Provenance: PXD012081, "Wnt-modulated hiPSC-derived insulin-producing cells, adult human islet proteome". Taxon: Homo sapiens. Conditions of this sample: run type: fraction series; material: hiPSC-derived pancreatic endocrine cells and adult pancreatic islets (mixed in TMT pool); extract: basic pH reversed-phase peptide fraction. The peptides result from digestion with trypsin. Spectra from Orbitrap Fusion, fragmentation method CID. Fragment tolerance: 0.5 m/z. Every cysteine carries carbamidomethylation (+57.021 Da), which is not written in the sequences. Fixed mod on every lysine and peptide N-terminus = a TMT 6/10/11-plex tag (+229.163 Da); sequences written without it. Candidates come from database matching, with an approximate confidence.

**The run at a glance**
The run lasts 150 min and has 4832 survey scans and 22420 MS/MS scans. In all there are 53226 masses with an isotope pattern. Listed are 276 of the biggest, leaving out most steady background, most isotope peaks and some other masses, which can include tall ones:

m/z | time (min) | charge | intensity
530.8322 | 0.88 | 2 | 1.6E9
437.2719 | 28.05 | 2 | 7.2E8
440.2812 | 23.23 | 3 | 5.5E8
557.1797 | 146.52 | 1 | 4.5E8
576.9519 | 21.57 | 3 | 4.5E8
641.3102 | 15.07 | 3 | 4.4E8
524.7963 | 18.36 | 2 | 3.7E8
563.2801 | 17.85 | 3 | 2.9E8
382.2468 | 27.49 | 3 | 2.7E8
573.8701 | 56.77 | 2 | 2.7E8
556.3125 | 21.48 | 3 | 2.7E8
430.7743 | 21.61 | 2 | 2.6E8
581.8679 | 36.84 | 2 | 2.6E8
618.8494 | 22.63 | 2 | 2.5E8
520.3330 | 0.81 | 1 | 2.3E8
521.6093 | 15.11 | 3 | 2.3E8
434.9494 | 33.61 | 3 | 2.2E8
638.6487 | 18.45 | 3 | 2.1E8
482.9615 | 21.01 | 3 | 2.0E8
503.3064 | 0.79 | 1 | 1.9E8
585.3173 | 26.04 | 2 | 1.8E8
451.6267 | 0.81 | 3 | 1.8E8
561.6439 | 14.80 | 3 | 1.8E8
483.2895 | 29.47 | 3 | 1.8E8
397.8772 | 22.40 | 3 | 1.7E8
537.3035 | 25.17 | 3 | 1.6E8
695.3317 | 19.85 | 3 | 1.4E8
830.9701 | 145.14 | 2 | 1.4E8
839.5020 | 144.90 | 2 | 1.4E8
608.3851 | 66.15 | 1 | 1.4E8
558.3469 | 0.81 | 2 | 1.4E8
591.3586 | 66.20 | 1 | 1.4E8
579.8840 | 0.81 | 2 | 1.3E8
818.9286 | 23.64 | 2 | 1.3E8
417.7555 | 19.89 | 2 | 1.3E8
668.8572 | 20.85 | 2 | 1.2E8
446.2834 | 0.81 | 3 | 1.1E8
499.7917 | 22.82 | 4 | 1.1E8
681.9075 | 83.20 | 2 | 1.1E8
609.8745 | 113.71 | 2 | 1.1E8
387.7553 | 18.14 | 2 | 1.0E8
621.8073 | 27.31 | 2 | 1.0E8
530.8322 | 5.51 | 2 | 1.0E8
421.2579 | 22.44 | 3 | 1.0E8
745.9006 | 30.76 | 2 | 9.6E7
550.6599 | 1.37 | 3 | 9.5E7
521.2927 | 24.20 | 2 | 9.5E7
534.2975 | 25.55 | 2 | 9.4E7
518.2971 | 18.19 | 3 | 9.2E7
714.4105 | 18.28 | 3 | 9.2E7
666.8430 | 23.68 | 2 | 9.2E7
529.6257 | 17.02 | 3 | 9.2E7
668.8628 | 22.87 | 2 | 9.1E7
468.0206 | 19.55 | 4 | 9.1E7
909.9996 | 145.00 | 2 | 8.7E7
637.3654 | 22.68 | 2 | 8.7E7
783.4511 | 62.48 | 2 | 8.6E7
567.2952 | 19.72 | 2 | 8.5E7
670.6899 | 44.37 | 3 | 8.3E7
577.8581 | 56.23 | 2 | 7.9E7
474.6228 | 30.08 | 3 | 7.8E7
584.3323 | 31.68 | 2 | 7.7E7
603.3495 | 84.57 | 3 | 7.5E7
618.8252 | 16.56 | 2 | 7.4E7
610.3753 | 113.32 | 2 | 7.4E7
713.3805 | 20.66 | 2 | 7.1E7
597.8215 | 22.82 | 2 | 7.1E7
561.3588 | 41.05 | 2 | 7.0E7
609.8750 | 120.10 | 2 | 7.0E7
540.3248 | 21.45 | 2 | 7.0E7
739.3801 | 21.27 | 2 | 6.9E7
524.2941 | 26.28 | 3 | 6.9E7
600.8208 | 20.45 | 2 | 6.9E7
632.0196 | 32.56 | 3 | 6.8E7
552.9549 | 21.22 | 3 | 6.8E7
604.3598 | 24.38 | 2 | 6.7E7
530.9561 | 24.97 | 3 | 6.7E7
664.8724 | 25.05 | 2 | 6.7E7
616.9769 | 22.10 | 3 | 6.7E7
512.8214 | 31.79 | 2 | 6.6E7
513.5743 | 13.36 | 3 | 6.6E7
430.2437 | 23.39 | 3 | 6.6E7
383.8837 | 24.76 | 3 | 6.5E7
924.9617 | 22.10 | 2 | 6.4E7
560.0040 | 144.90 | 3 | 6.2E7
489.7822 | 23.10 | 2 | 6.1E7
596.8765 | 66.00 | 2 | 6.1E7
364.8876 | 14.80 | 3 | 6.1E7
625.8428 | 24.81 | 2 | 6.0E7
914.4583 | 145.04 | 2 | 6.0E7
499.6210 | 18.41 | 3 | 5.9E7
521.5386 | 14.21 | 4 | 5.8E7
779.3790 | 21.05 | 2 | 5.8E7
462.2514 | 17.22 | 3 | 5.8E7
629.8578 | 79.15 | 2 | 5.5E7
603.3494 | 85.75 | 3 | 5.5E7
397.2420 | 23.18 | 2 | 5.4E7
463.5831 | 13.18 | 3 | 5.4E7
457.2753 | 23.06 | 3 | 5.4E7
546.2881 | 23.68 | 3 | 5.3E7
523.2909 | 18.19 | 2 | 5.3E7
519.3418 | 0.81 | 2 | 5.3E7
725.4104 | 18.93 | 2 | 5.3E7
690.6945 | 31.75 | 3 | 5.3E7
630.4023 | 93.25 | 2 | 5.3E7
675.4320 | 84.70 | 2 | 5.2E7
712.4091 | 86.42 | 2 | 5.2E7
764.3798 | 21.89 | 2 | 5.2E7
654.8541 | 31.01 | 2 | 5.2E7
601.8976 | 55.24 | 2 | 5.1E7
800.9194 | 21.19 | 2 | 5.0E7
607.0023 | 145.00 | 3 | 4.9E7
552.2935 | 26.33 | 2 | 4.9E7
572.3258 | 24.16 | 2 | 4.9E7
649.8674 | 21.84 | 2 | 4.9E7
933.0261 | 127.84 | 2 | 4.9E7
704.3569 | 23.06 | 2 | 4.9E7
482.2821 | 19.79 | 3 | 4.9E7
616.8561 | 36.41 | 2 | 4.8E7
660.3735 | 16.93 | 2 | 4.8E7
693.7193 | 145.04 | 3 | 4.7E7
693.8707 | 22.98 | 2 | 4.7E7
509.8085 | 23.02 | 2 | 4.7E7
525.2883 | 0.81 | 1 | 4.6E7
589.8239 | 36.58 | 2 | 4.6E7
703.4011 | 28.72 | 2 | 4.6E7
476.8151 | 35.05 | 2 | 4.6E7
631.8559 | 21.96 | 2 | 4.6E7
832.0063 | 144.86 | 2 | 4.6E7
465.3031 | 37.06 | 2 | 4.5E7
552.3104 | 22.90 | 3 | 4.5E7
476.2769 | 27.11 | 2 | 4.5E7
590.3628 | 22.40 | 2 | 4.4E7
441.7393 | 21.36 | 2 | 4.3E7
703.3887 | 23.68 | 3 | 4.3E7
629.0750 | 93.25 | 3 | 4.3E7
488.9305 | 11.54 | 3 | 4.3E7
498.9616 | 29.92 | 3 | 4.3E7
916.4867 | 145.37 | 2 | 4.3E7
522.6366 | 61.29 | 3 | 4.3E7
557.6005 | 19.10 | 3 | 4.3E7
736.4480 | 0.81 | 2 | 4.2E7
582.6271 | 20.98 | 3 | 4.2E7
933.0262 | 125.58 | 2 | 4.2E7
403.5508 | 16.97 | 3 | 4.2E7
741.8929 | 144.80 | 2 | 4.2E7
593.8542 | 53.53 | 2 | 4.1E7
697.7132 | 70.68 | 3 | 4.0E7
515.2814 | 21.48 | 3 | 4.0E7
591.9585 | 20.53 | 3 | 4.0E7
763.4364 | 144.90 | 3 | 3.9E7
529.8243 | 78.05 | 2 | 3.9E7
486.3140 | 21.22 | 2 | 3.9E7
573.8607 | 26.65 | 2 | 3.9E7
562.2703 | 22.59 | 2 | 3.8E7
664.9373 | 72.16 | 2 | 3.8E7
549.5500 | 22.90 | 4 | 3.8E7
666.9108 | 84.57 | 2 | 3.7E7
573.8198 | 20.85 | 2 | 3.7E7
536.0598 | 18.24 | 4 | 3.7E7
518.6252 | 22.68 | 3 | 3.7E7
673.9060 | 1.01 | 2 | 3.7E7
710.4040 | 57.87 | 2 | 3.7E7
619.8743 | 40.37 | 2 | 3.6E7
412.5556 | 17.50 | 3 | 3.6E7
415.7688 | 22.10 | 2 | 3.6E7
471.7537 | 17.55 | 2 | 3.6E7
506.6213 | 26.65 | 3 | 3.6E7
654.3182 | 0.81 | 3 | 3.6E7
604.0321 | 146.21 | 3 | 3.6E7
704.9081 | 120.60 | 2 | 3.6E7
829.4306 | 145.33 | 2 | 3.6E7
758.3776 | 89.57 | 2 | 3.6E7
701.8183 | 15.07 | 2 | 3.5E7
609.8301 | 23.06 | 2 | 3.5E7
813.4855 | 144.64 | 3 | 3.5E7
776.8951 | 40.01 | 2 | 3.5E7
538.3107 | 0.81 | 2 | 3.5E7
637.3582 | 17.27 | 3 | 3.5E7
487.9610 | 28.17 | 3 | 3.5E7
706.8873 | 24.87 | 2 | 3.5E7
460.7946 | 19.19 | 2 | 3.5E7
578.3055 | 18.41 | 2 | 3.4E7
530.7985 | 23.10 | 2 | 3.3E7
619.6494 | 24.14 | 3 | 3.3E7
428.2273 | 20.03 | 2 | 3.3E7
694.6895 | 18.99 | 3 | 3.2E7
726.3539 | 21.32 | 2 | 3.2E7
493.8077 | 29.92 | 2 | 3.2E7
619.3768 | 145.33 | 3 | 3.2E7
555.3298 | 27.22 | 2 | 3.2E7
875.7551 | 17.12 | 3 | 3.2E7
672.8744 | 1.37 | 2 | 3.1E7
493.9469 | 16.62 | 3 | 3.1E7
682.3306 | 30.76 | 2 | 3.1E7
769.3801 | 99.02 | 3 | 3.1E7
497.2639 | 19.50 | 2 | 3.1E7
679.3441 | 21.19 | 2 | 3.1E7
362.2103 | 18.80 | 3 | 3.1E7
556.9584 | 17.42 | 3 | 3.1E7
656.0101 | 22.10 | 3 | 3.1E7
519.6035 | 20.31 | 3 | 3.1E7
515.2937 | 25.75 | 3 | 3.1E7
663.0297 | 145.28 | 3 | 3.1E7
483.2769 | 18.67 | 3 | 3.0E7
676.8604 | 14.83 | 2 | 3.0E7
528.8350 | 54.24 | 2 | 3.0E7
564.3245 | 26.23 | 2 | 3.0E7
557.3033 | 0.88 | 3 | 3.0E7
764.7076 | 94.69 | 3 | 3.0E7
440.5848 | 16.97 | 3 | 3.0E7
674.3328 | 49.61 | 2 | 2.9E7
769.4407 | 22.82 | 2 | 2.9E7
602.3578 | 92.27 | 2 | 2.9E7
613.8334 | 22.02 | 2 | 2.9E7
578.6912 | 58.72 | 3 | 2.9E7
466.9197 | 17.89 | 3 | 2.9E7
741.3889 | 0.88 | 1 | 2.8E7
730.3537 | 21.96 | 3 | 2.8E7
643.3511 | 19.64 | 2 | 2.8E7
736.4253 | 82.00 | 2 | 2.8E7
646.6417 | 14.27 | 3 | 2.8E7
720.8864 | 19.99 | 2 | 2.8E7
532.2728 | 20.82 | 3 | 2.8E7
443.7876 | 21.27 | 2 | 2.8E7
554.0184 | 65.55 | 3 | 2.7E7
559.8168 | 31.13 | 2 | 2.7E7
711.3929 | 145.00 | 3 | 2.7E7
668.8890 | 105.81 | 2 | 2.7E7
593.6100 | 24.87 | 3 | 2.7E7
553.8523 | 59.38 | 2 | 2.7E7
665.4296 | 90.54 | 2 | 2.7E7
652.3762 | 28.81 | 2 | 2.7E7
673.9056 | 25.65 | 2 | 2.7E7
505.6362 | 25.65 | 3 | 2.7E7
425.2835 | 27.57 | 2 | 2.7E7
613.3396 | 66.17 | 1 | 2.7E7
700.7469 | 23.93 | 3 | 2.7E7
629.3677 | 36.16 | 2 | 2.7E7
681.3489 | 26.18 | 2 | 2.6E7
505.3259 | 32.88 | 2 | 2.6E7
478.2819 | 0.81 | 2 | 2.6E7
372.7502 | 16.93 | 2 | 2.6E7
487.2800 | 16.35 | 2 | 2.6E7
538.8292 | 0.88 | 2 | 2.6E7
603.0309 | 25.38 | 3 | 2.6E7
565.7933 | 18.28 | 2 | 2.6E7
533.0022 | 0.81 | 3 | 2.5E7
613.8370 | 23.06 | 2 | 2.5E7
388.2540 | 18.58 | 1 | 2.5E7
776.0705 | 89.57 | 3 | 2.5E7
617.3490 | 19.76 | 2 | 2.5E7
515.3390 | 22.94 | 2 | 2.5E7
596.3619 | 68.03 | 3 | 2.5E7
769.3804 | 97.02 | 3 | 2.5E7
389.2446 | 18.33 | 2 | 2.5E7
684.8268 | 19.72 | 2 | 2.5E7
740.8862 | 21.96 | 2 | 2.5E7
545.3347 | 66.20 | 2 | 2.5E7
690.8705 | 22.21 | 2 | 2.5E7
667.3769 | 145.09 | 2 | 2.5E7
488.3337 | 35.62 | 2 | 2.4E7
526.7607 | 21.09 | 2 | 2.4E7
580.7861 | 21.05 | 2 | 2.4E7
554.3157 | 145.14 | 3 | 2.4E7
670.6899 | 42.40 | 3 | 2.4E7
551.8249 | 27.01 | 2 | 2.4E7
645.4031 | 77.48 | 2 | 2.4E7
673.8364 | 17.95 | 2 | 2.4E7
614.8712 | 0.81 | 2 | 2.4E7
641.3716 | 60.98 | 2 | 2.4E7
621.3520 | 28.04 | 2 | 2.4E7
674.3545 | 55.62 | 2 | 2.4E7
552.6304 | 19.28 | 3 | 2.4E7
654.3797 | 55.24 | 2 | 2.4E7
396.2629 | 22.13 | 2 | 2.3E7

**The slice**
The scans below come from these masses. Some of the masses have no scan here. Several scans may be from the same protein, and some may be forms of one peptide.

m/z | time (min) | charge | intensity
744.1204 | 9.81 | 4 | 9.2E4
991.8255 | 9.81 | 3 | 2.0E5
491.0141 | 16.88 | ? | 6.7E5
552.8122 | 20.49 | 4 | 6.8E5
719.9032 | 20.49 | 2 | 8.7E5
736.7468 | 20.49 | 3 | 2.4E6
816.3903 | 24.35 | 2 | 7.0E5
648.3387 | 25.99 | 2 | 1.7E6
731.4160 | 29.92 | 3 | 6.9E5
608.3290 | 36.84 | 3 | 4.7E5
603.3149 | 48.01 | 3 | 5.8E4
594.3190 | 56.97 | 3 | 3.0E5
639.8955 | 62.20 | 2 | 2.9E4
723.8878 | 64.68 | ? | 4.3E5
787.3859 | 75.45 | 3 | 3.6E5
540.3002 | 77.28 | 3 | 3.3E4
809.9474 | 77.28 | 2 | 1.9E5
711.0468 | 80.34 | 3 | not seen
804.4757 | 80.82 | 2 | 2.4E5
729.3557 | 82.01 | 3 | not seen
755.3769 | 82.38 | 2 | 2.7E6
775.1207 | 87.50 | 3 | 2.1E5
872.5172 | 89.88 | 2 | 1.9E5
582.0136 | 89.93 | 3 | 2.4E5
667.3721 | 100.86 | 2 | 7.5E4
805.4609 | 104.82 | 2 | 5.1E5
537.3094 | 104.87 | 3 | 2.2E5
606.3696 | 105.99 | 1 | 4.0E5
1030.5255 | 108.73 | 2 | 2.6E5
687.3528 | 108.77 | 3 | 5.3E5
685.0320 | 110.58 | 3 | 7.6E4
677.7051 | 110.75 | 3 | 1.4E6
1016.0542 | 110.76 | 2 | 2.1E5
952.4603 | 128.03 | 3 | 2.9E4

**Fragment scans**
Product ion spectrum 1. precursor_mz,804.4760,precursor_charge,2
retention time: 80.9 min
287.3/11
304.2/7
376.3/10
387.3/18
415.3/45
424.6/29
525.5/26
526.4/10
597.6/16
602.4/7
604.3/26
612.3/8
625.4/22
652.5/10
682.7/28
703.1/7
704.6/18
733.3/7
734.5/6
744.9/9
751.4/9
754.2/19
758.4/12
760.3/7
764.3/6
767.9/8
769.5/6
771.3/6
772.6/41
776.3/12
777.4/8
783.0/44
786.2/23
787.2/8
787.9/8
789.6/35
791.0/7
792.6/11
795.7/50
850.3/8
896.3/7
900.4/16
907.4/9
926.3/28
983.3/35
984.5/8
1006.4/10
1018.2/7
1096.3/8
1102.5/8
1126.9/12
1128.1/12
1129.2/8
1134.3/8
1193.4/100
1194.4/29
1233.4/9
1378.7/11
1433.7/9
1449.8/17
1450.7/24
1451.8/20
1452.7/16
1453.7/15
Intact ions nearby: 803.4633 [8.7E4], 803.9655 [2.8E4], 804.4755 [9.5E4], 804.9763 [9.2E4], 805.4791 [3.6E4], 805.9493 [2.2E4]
Peak labels: y5 602.4, y7 758.4, y9 926.3, y10 983.3, y12 1193.4, b1 287.3, b4 625.4, b7 850.3, b8 907.4, b9 1006.4, b10 1134.3, b11 1233.4, b13 1433.7, y13-18^2+ 652.5, a2 387.3, a6 751.4, y8^2+ or b2 415.3, precursor-18^2+ 795.7, y10 iso1 984.5, y12 iso1 1194.4
Best candidate: GQPLGPAGVQVSLR
ID confidence: 0.99
Other possibilities: none found

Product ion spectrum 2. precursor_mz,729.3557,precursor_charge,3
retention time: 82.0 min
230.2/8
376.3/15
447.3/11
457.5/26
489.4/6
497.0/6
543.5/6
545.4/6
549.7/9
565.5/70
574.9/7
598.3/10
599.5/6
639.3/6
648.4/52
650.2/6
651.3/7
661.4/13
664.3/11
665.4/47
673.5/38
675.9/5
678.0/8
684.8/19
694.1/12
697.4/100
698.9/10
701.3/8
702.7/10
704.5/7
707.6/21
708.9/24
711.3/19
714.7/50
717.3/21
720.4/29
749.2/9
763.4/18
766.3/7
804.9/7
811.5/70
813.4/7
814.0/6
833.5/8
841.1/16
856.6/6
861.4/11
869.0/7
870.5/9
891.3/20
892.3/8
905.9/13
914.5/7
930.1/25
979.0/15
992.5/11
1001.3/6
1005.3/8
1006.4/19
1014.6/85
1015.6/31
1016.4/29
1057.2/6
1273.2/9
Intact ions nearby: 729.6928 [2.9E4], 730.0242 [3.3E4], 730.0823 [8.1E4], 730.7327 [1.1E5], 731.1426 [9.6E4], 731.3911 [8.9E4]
Peak labels: y1 376.3, y2 447.3, y4 661.4, y6 891.3, y8^2+ 565.5, y10^2+ 673.5, y12^2+ 811.5, y13^2+ 869.0, b9^2+ 648.4, b10^2+ 698.9, b11^2+ 763.4, b12^2+ 814.0, b13^2+ 870.5, b14^2+ 905.9, y3-17 543.5, y10-18^2+ 664.3, b9-18^2+ 639.3, b12-18^2+ 804.9, b13-18^2+ 861.4, a5 813.4, y6 iso1 892.3
Best candidate: GYDFESETDTETIAK with a sodium ion in place of a proton (+21.982 Da); the site is not settled
ID confidence: 0.90
Other possibilities: none found

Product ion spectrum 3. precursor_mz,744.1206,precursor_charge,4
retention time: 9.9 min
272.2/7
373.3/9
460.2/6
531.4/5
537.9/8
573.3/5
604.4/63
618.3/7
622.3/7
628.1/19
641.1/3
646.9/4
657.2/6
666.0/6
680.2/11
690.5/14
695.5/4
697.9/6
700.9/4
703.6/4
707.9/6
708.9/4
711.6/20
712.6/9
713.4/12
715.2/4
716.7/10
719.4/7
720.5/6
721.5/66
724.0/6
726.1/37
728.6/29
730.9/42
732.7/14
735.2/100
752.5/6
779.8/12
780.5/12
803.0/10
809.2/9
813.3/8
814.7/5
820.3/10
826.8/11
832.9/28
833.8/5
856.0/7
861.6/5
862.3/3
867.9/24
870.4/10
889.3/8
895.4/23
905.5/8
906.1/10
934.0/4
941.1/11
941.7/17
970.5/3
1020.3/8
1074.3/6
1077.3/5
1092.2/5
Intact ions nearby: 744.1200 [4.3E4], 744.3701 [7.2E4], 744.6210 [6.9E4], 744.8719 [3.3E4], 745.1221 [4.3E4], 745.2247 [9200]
Peak labels: y2 272.2, y3 373.3, y4 460.2, y6 618.3, y7 719.4, y8 820.3, b11^2+ 721.5, b14^2+ 870.4, b15^2+ 906.1, b16^2+ 941.7
Best candidate: SQNRPQGQSTQPSNAAGTNTTSASTPR
ID confidence: 0.99
Other possibilities: none found

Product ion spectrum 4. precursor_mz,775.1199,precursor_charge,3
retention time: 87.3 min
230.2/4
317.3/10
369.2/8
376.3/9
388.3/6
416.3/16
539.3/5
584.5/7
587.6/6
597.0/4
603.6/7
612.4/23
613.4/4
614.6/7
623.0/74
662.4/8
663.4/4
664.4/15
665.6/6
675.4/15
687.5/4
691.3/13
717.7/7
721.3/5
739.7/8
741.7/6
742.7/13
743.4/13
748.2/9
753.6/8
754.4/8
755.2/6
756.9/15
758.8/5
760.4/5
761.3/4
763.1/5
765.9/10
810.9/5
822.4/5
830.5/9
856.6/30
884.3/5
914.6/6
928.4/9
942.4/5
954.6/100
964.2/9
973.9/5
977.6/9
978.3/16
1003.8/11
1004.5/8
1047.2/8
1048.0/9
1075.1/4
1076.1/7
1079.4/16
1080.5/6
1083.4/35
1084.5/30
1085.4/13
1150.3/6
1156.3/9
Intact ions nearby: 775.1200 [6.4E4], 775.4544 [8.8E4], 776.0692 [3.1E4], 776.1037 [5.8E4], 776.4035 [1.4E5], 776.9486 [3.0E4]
Peak labels: y3 369.2, y6 664.4, y11^2+ 623.0, y12^2+ 687.5, y15^2+ 856.6, y17^2+ 954.6, b1 317.3, b2 416.3, b4 612.4, b6 822.4, b13^2+ 830.5, b15^2+ 928.4, b16^2+ 978.3, b18^2+ 1075.1, a2 388.3, b4 iso1 613.4
Best candidate: SVPVPLQEAPQQRPVVPPR
ID confidence: 0.99
Other possibilities: none found

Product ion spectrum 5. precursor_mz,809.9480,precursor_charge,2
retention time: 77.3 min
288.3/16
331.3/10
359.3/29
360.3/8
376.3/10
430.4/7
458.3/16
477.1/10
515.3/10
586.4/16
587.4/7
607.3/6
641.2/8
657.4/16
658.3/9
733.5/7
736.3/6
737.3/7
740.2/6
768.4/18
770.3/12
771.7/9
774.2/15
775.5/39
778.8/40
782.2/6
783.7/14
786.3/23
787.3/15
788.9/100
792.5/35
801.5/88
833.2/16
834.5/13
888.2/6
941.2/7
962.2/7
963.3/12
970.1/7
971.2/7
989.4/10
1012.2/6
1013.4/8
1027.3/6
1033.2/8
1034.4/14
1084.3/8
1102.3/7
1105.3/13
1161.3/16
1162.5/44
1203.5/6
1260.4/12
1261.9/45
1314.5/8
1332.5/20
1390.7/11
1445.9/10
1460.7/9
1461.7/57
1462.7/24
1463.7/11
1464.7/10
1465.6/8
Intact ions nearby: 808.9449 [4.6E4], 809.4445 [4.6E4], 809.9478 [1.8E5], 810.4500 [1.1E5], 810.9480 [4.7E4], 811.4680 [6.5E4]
Peak labels: y2 288.3, b1 359.3, b2 458.3, b3 515.3, b4 586.4, b5 657.4, b6 786.3, b6-18 768.4, a1 331.3, a2 430.4, b1 iso1 360.3, b4 iso1 587.4
Best candidate: EVGAAETTLTELR
ID confidence: 0.99
Other possibilities: none found

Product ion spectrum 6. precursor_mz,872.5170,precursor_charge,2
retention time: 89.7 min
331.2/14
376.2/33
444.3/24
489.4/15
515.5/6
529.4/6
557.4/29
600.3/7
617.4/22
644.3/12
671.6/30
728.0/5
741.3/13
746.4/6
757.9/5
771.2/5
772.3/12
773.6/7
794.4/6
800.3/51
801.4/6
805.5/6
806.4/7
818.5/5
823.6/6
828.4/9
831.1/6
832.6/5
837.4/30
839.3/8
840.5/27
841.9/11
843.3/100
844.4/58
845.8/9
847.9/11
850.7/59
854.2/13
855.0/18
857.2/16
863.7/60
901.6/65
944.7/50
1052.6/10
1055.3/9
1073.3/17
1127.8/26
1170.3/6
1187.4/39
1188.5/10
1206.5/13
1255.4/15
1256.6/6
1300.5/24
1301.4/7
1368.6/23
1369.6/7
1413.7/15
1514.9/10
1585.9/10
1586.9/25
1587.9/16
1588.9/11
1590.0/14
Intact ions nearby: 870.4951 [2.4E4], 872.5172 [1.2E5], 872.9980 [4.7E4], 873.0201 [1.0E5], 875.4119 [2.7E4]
Peak labels: y1 376.2, y2 489.4, y3 617.4, y4 746.4, y5 843.3, y6 944.7, y7 1073.3, y8 1187.4, y9 1300.5, y10 1413.7, b1 331.2, b2 444.3, b3 557.4, b4 671.6, b5 800.3, b6 901.6, b8 1127.8, b9 1255.4, b10 1368.6, y3-17 600.3, a3 529.4, a5 772.3, precursor-18^2+ 863.7, b5 iso1 801.4, y5 iso1 844.4, y8 iso1 1188.5, b9 iso1 1256.6, y9 iso1 1301.4, b10 iso1 1369.6
Best candidate: TLLNETPEQIK
ID confidence: 0.99
Other possibilities: none found

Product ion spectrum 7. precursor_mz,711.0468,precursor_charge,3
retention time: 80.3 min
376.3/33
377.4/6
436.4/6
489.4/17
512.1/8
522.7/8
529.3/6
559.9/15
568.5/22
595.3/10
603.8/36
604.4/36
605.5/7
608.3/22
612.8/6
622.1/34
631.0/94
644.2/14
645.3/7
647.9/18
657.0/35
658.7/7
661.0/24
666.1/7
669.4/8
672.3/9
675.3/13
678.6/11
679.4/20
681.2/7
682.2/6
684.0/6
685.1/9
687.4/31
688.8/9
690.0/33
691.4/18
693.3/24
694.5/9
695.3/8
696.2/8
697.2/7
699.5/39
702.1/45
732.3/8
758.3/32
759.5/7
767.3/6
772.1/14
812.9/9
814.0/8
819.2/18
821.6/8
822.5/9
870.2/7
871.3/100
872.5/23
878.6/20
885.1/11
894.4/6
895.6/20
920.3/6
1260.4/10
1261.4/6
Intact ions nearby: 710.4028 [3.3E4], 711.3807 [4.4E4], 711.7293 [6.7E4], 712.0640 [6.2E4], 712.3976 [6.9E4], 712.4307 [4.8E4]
Peak labels: y1 376.3, y2 489.4, y3 604.4, y4 732.3, y6 920.3, y9^2+ 631.0, y10^2+ 687.4, b5 758.3, b6 871.3, b10^2+ 657.0, b10-18^2+ 647.9, b11-18^2+ 691.4, b13-18^2+ 812.9, y1 iso1 377.4, y3 iso1 605.5
Best candidate: EGDNILPDQTSQDLK
ID confidence: 0.99
Other possibilities: none found

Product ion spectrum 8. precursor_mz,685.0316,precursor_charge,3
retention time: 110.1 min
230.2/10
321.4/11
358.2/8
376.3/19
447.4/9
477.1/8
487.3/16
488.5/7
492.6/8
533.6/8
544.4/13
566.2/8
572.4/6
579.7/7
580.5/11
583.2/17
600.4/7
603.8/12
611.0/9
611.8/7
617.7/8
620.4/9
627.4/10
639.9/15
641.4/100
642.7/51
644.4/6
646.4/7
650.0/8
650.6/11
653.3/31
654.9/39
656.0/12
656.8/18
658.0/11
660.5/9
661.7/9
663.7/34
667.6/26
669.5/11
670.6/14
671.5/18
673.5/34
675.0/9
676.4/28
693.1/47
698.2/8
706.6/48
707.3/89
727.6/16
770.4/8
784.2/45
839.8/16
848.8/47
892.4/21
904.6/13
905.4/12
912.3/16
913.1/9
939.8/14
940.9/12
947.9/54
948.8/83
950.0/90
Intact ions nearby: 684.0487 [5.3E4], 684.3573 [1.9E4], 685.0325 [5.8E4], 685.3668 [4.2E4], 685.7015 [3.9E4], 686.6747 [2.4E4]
Peak labels: y1 376.3, y2 447.4, y3 544.4, y4 641.4, y4^2+ 321.4, y9^2+ 642.7, y11^2+ 727.6, y12^2+ 784.2, y13^2+ 848.8, b2 487.3, b3 600.4, b4 671.5, b5 770.4, b8^2+ 583.2, a3 572.4, b2 iso1 488.5
Best candidate: QELAVFCSPEPPAK and a sodium ion in place of a proton (+21.982 Da), position not fixed by the fragments
ID confidence: 0.90
Other possibilities: none found

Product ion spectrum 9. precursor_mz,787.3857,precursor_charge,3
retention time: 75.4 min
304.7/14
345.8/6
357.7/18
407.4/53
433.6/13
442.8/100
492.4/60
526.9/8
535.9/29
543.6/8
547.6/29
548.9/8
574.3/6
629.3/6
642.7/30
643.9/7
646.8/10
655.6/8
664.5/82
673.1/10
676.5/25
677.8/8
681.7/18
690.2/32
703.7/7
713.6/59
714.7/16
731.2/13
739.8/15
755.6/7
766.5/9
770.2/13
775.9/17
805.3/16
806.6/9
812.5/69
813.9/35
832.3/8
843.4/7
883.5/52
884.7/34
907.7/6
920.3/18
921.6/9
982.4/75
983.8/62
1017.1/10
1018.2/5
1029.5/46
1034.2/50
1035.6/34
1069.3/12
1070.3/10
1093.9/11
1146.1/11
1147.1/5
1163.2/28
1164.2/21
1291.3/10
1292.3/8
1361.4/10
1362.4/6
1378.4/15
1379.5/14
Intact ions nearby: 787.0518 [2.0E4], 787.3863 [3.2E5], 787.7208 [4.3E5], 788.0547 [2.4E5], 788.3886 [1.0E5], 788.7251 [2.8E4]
Peak labels: y5 676.5, y6 805.3, y7 920.3, y8 1034.2, y11 1378.4, y11^2+ 690.2, y12^2+ 739.8, b5 713.6, b6 812.5, b7 883.5, b8 982.4, b14^2+ 843.4, b15^2+ 907.7, b17^2+ 1029.5, b18^2+ 1093.9, b5 iso1 714.7, y11 iso1 1379.5
Best candidate: ELAVAVAVSQENDEENEER
ID confidence: 0.99
Other possibilities: none found

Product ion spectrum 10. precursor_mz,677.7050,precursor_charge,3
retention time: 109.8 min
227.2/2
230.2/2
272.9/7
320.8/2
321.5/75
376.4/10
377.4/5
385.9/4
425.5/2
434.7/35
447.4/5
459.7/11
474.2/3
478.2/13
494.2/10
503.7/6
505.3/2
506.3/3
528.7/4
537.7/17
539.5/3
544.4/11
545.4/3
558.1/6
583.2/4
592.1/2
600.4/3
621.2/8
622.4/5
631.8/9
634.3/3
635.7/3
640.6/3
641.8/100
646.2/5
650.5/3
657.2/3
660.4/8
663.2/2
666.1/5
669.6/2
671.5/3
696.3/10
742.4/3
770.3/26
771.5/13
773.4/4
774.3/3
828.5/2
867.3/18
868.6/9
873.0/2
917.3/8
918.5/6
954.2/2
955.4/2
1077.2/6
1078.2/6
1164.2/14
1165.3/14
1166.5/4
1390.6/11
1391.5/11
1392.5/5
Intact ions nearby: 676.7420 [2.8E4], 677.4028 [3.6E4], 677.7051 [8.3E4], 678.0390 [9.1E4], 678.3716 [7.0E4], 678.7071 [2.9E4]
Compared with scan 8, the neutral mass is about 21.98 Da lighter. Recurring here: that scan's b3, y1, y3, y4 and y4^2+.
Peak labels: y1 376.4, y3 544.4, y4 641.8, y4^2+ 321.5, y6 867.3, y6^2+ 434.7, y7 954.2, y7^2+ 478.2, b3 600.4, b6 917.3, b8 1164.2, b10 1390.6, b10^2+ 696.3, y9^2+ or b9^2+ 631.8, y5 or b5 770.3, y3 iso1 545.4, b10 iso1 1391.5
Best candidate: QELAVFCSPEPPAK
ID confidence: 0.99
Other possibilities: none found

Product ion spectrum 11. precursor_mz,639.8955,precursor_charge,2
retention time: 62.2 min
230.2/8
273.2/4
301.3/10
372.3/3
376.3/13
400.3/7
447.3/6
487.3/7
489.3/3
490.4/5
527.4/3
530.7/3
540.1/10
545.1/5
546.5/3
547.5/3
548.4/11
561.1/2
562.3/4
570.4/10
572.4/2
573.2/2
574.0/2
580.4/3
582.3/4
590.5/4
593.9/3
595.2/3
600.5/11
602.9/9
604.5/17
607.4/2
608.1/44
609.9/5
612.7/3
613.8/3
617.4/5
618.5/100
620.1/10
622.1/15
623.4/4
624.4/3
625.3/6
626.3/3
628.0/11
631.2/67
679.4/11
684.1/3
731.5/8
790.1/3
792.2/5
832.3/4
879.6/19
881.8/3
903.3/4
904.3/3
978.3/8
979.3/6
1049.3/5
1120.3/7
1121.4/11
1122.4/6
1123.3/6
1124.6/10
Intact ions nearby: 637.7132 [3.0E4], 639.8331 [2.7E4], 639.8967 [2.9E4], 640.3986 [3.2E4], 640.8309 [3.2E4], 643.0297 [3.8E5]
Peak labels: y1 376.3, y2 447.3, y3 548.4, y4 679.4, y6 879.6, b1 301.3, b2 400.3, b3 487.3, b4 600.5, b5 731.5, a1 273.2, a2 372.3, a4 572.4, precursor-18^2+ 631.2
Best candidate: AVSLMTAK
ID confidence: 0.99
Other possibilities: none found

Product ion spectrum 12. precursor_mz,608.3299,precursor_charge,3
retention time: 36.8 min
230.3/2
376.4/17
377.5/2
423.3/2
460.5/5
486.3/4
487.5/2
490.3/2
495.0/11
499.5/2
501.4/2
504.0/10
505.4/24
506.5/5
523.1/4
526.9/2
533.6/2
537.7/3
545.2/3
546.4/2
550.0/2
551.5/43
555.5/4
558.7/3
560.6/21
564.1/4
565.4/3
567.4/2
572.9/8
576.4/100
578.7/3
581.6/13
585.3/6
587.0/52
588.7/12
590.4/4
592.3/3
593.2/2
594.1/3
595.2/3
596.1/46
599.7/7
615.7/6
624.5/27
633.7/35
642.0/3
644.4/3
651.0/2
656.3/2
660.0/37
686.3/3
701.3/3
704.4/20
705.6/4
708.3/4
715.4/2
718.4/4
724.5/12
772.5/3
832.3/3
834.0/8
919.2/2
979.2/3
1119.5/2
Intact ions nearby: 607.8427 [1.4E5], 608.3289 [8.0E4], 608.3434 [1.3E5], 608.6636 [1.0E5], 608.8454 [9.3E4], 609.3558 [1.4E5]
Peak labels: y1 376.4, y2 505.4, y3 576.4, y4 633.7, y5 704.4, b3 486.3, b6 701.3, b7 772.5, b8^2+ 460.5, b9^2+ 504.0, b10^2+ 560.6, b11^2+ 596.1, b12^2+ 624.5, b13^2+ 660.0, b14^2+ 724.5, b9-18^2+ 495.0, b10-18^2+ 551.5, b11-18^2+ 587.0, y10-18^2+ or y10-17^2+ 588.7, y1 iso1 377.5, y2 iso1 506.5
Best candidate: NAASGAAM[Oxidation]SLAGAEK
ID confidence: 0.99
Other possibilities: none found

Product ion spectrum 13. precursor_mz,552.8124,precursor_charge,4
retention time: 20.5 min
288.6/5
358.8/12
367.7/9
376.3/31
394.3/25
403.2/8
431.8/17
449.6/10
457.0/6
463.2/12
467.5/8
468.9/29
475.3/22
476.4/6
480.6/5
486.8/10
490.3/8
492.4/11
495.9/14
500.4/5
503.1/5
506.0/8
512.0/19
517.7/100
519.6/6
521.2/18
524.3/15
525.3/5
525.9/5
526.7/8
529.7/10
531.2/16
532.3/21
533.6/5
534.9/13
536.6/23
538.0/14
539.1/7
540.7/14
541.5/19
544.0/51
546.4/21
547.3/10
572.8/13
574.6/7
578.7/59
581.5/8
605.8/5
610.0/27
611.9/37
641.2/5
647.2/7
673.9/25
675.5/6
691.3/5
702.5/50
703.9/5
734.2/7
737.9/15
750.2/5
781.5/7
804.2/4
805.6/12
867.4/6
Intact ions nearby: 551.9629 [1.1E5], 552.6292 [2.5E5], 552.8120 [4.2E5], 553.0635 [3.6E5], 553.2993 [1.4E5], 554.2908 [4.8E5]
Peak labels: y1 376.3, y2 475.3, y3 546.4, y4 675.5, y7^2+ 610.0, y8^2+ 673.9, y9^2+ 702.5, y9^3+ 468.9, y10^2+ 737.9, y11^2+ 781.5, b4 647.2, b6 805.6, b7^2+ 431.8, b8^2+ 495.9, b9^2+ 524.3, b13^2+ 867.4, y2 iso1 476.4, y3 iso1 547.3
Best candidate: AQM[Oxidation]ASAGQGKEEAVK
ID confidence: 0.99
Other possibilities: none found

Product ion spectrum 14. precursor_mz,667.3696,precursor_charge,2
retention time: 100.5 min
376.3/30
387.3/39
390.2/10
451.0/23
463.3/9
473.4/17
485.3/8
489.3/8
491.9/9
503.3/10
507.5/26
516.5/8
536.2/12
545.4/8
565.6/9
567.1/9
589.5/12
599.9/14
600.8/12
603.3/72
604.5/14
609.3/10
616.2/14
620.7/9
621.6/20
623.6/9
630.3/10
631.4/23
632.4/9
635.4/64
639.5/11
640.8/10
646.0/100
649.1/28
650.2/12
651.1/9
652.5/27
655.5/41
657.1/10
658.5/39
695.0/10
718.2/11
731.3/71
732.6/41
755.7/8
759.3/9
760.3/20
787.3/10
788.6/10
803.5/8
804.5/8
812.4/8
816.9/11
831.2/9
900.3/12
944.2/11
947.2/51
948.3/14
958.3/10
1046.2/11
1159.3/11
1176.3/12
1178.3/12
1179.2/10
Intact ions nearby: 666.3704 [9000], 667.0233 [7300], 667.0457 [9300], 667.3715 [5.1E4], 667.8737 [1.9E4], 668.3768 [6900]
Peak labels: y3 387.3, y5 603.3, b1 390.2, b2 503.3, b3 616.2, b4 731.3, precursor-18^2+ 658.5, y5 iso1 604.5
Best candidate: CLLDTDVLR
ID confidence: 0.99
Other possibilities: none found

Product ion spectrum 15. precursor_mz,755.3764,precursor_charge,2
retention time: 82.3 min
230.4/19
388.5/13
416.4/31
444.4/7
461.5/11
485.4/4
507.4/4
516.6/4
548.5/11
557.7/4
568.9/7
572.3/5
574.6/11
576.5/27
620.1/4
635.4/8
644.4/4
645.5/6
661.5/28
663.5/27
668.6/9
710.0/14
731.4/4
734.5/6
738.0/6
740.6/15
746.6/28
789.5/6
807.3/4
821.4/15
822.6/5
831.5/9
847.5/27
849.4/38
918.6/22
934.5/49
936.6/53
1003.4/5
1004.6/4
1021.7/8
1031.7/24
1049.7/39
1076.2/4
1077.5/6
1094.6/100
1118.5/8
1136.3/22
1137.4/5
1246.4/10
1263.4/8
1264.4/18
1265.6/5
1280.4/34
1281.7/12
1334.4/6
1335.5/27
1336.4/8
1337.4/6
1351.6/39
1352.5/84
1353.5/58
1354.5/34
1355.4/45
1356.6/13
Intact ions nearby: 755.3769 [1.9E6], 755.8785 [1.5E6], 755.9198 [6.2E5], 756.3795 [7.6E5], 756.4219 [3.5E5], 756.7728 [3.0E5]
Peak labels: y4 461.5, y5 574.6, y6 661.5, y7 847.5, y8 934.5, y9 1094.6, b1 416.4, b2 576.5, b3 663.5, b4 849.4, b5 936.6, b6 1049.7, y4-17 444.4, y6-17 644.4, y9-17 1077.5, b3-18 645.5, b4-18 831.5, b5-18 918.6, b6-18 1031.7, b7-18 1118.5, a1 388.5, a2 548.5, a3 635.4, a4 821.4, a6 1021.7, precursor-18^2+ 746.6
Best candidate: WCSWSLSQAR
ID confidence: 0.99
Other possibilities: none found

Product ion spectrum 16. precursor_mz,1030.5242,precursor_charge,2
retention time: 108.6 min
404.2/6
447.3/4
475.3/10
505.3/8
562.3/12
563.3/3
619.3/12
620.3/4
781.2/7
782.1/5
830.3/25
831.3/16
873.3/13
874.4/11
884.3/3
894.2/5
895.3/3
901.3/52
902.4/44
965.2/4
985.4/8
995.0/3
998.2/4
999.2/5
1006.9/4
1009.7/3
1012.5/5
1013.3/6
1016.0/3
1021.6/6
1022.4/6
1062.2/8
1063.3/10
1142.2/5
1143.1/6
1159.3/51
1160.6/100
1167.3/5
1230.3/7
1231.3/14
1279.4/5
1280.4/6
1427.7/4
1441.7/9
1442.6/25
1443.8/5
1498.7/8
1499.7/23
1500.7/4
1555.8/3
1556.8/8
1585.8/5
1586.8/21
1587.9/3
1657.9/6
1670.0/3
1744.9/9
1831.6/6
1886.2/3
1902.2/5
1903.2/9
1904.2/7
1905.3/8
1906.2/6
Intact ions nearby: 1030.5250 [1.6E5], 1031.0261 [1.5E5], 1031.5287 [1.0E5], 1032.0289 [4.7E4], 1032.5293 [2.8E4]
Peak labels: y4 505.3, y6 781.2, y7 894.2, y10 1159.3, y13 1441.7, y14 1498.7, y15 1585.8, b2 404.2, b3 475.3, b4 562.3, b5 619.3, b7 830.3, b8 901.3, b14 1555.8, b8-17 884.3, a3 447.3, a8 873.3, precursor-18^2+ 1021.6, b4 iso1 563.3, b5 iso1 620.3, b7 iso1 831.3, y7 iso1 895.3
Best candidate: SSASGPNAPPALFELCGR
ID confidence: 0.99
Other possibilities: none found

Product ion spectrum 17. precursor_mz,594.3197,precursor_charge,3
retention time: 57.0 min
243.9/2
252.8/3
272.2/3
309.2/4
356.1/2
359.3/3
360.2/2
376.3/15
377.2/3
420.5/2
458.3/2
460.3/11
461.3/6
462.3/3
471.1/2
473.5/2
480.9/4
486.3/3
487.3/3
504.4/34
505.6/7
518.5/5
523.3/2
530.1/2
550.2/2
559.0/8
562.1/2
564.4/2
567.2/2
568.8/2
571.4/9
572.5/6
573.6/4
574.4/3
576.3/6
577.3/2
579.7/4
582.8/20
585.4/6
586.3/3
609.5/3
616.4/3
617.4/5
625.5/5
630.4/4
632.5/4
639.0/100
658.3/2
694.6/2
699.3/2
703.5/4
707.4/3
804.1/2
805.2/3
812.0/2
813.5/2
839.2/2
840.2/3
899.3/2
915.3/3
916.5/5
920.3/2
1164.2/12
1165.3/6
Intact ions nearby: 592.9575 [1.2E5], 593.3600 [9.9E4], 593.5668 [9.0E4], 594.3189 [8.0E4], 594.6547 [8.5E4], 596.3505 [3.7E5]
Peak labels: y1 376.3, y2 504.4, y3 617.4, b2 458.3, b3 571.4, b8^2+ 582.8, b9^2+ 639.0, y2-18 486.3, y1 iso1 377.2
Best candidate: EVLSM[Oxidation]DDEIQK
ID confidence: 0.99
Other possibilities: none found

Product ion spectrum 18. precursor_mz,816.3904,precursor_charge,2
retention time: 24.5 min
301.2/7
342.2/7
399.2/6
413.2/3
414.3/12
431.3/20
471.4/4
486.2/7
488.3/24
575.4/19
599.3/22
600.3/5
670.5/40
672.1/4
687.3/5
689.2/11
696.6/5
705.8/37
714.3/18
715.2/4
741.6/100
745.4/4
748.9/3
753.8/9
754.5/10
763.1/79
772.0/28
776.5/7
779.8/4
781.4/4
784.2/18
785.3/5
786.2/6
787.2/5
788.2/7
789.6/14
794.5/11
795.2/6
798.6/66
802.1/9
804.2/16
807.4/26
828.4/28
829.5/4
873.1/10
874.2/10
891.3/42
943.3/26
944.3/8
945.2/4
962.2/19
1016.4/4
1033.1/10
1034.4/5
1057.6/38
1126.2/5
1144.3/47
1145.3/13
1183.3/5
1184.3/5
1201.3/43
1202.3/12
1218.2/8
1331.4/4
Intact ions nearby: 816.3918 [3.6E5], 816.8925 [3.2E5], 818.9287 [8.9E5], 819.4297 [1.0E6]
Peak labels: y4 431.3, y5 488.3, y6 575.4, y7 689.2, y8 804.2, y9 891.3, y10 962.2, y14 1331.4, b1 301.2, b2 414.3, b3 471.4, b4 599.3, b5 670.5, b6 741.6, b7 828.4, b8 943.3, b9 1057.6, y4-18 413.2, y7-17 672.1, y8-18 786.2, y11-17 1016.4, b10 or y12-17 1144.3, b11 or y13-17 1201.3, precursor-18^2+ 807.4, b4 iso1 600.3, b7 iso1 829.5
Best candidate: ALGQAASDNSGPEDA
ID confidence: 0.99
Other possibilities: none found

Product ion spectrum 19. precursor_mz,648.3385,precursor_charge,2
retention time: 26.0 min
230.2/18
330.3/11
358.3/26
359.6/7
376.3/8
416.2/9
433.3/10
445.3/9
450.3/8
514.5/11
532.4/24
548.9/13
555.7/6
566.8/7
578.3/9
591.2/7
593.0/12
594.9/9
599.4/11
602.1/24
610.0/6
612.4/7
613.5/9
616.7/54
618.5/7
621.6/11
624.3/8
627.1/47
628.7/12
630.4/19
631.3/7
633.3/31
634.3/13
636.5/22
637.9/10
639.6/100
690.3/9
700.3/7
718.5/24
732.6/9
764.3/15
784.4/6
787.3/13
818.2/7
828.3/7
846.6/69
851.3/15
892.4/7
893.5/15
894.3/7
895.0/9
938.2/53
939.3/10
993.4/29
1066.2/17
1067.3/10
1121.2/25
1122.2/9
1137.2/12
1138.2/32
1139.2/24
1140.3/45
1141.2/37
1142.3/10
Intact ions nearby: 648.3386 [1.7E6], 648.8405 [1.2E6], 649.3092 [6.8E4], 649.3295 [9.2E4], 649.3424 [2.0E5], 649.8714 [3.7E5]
Peak labels: y3 450.3, y4 578.3, y5 764.3, y6 851.3, y7 938.2, b1 358.3, b2 445.3, b3 532.4, b4 718.5, b5 846.6, b6 993.4, b4-18 700.3, b5-18 828.3, a1 330.3, precursor-18^2+ 639.6, y7 iso1 939.3
Best candidate: QSSWQFQR
ID confidence: 0.99
Other possibilities: none found

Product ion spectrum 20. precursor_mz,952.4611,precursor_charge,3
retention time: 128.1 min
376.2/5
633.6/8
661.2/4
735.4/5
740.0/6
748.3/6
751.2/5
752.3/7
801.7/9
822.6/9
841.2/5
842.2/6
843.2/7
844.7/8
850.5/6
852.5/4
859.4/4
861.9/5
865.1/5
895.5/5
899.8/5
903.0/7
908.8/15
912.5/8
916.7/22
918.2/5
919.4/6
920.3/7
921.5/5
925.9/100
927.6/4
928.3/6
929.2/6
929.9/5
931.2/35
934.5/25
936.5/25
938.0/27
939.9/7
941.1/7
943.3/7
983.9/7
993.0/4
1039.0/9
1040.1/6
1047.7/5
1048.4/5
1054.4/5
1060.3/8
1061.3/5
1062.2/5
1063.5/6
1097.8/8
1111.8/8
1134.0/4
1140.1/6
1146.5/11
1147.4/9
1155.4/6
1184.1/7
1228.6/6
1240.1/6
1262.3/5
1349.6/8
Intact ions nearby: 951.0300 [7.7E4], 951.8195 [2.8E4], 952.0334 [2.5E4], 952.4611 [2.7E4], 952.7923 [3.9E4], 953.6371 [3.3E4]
Peak labels: none made
Best candidate: no reliable match

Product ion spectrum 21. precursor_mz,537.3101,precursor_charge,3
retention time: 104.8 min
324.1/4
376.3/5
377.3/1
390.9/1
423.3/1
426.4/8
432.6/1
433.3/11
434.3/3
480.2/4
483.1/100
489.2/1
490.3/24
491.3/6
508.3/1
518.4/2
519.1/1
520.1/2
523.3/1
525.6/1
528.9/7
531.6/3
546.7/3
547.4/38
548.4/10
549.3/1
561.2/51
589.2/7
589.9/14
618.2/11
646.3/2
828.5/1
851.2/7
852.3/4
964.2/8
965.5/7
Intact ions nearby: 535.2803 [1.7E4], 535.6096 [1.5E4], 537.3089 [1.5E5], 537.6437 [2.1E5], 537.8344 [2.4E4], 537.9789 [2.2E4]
Peak labels: y1 376.3, y2 433.3, y3 490.3, y4 547.4, y5 646.3, y5^2+ 324.1, b5^2+ 426.4, b6 964.2, b6^2+ 483.1, b8^2+ 561.2, b9^2+ 589.2, b10^2+ 618.2, precursor-18^3+ 531.6, y1 iso1 377.3, y2 iso1 434.3, y3 iso1 491.3, y4 iso1 548.4
Best candidate: CNYLALVGGGK
ID confidence: 0.99
Other possibilities: none found

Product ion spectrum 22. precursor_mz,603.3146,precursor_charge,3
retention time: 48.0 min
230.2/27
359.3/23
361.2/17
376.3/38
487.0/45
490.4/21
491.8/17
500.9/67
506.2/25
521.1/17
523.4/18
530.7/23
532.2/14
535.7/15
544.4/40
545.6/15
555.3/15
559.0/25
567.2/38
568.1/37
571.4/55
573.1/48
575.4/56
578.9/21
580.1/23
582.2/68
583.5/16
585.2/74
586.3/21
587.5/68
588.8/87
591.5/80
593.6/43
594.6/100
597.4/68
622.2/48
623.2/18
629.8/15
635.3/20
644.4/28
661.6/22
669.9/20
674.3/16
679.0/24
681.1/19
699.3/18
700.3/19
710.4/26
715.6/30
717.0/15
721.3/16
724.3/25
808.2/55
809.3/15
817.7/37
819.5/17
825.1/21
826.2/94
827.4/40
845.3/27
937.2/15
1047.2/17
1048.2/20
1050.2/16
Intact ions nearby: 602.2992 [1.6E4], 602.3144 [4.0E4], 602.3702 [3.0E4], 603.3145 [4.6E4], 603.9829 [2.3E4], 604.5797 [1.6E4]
Peak labels: y3 521.1, y4 622.2, y5 721.3, y6 808.2, y7 937.2, y8 1050.2, y11^2+ 661.6, b7^2+ 500.9, b8^2+ 544.4, b9^2+ 593.6, b10^2+ 644.4, b11^2+ 724.3, b12^2+ 817.7, b7-18^2+ 491.8, b10-18^2+ 635.3, y2 or y5^2+ 361.2, precursor-18^3+ 597.4, y4 iso1 623.2, y6 iso1 809.3
Best candidate: TRPSSLESVTCWR
ID confidence: 0.99
Other possibilities: none found

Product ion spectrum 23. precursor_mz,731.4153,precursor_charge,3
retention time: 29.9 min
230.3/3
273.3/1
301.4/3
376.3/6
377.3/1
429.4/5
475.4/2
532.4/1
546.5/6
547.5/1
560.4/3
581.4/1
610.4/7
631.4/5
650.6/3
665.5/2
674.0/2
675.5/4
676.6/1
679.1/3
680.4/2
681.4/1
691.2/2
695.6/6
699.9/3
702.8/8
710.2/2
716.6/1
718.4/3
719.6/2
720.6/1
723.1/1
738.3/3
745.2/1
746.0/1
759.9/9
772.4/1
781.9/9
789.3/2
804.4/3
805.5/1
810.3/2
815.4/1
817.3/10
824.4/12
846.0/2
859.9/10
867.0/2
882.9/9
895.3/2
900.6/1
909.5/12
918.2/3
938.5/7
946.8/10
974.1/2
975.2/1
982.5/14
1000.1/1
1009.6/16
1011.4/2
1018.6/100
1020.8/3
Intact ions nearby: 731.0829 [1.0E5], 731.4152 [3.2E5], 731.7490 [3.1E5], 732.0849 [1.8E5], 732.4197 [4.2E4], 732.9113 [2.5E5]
Compared with scan 13, this peptide measures about 16.00 Da lighter. Shared peaks include scan 13's y1, y2, y3, y4 and y11^2+. Moved by the same mass, divided by the ion's charge: that scan's b4 to 631.4, b6 to 789.3, b13^2+ to 859.9.
Peak labels: y1 376.3, y2 475.4, y3 546.5, y4 675.5, y5 804.4, y11^2+ 781.9, y12^2+ 817.3, y13^2+ 882.9, y14^2+ 946.8, b1 301.4, b2 429.4, b3 560.4, b4 631.4, b5 718.4, b6 789.3, b12^2+ 824.4, b13^2+ 859.9, b14^2+ 909.5, y1 iso1 377.3, y3 iso1 547.5, y4 iso1 676.6, y5 iso1 805.5
Best candidate: AQMASAGQGKEEAVK
ID confidence: 0.99
Other possibilities: none found

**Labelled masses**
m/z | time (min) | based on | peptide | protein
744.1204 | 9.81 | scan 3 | SQNRPQGQSTQPSNAAGTNTTSASTPR | UBQLN2
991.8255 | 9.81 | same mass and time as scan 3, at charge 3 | SQNRPQGQSTQPSNAAGTNTTSASTPR | UBQLN2
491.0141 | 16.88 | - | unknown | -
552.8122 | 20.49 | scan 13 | AQM[Oxidation]ASAGQGKEEAVK | MYH14
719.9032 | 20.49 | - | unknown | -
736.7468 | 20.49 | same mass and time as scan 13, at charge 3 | AQM[Oxidation]ASAGQGKEEAVK | MYH14
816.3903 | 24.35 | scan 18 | ALGQAASDNSGPEDA | NOMO2 (or a close relative)
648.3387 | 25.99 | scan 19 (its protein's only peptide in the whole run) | QSSWQFQR | FILIP1L (rests on one peptide)
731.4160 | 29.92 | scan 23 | AQMASAGQGKEEAVK | MYH14
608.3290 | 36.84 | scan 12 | NAASGAAM[Oxidation]SLAGAEK | SLC3A2
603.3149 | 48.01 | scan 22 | TRPSSLESVTCWR | LRRC41
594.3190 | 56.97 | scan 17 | EVLSM[Oxidation]DDEIQK | GFPT1
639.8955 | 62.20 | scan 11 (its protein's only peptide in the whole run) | AVSLMTAK | USP34 (rests on one peptide)
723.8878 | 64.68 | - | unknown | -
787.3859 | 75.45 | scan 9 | ELAVAVAVSQENDEENEER | PPWD1
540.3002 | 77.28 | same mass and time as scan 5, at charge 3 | EVGAAETTLTELR | KRT18 (or a close relative)
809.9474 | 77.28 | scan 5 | EVGAAETTLTELR | KRT18 (or a close relative)
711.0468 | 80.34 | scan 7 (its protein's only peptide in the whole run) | EGDNILPDQTSQDLK | AVEN (rests on one peptide)
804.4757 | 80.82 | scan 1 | GQPLGPAGVQVSLR | NOMO2 (or a close relative)
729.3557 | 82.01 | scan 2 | GYDFESETDTETIAK, carrying a sodium ion in place of a proton (+21.982 Da) at an undetermined site | GFPT1
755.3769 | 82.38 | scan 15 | WCSWSLSQAR | SLC3A2
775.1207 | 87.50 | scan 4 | SVPVPLQEAPQQRPVVPPR | SH3PXD2B
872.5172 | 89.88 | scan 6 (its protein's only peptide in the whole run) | TLLNETPEQIK | PROM1 (rests on one peptide)
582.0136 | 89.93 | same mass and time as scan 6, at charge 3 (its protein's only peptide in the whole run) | TLLNETPEQIK | PROM1 (rests on one peptide)
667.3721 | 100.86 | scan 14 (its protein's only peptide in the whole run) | CLLDTDVLR | MIB2 (rests on one peptide)
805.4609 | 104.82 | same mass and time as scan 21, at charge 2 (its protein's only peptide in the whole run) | CNYLALVGGGK | WDR45B (rests on one peptide)
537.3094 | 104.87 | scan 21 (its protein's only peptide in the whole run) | CNYLALVGGGK | WDR45B (rests on one peptide)
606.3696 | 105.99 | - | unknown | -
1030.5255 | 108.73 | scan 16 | SSASGPNAPPALFELCGR | LRRC41
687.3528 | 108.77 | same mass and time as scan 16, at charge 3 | SSASGPNAPPALFELCGR | LRRC41
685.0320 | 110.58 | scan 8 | QELAVFCSPEPPAK with a sodium ion in place of a proton (+21.982 Da); the site is not settled | TLN1
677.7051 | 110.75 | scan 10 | QELAVFCSPEPPAK | TLN1
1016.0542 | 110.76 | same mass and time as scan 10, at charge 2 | QELAVFCSPEPPAK | TLN1
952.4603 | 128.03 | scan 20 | unknown | -

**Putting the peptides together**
- Scans 1 and 18: 2 peptides of BOS complex subunit NOMO2 (NOMO2, Q5JPE7). These scans cover residues 139-152 and 1196-1210 of its 1267 residues. Each could also come from a close relative.
- Scans 2 and 17: 2 peptides of Glutamine--fructose-6-phosphate aminotransferase [isomerizing] 1 (GFPT1, Q06210). These scans cover residues 140-154 and 537-547 of its 699 residues.
- Scans 12 and 15: 2 peptides of Amino acid transporter heavy chain SLC3A2 (SLC3A2, P08195). These scans cover residues 126-140 and 430-439 of its 630 residues.
- Scans 16 and 22: 2 peptides of Leucine-rich repeat-containing protein 41 (LRRC41, Q15345). These scans cover residues 35-52 and 113-125 of its 812 residues.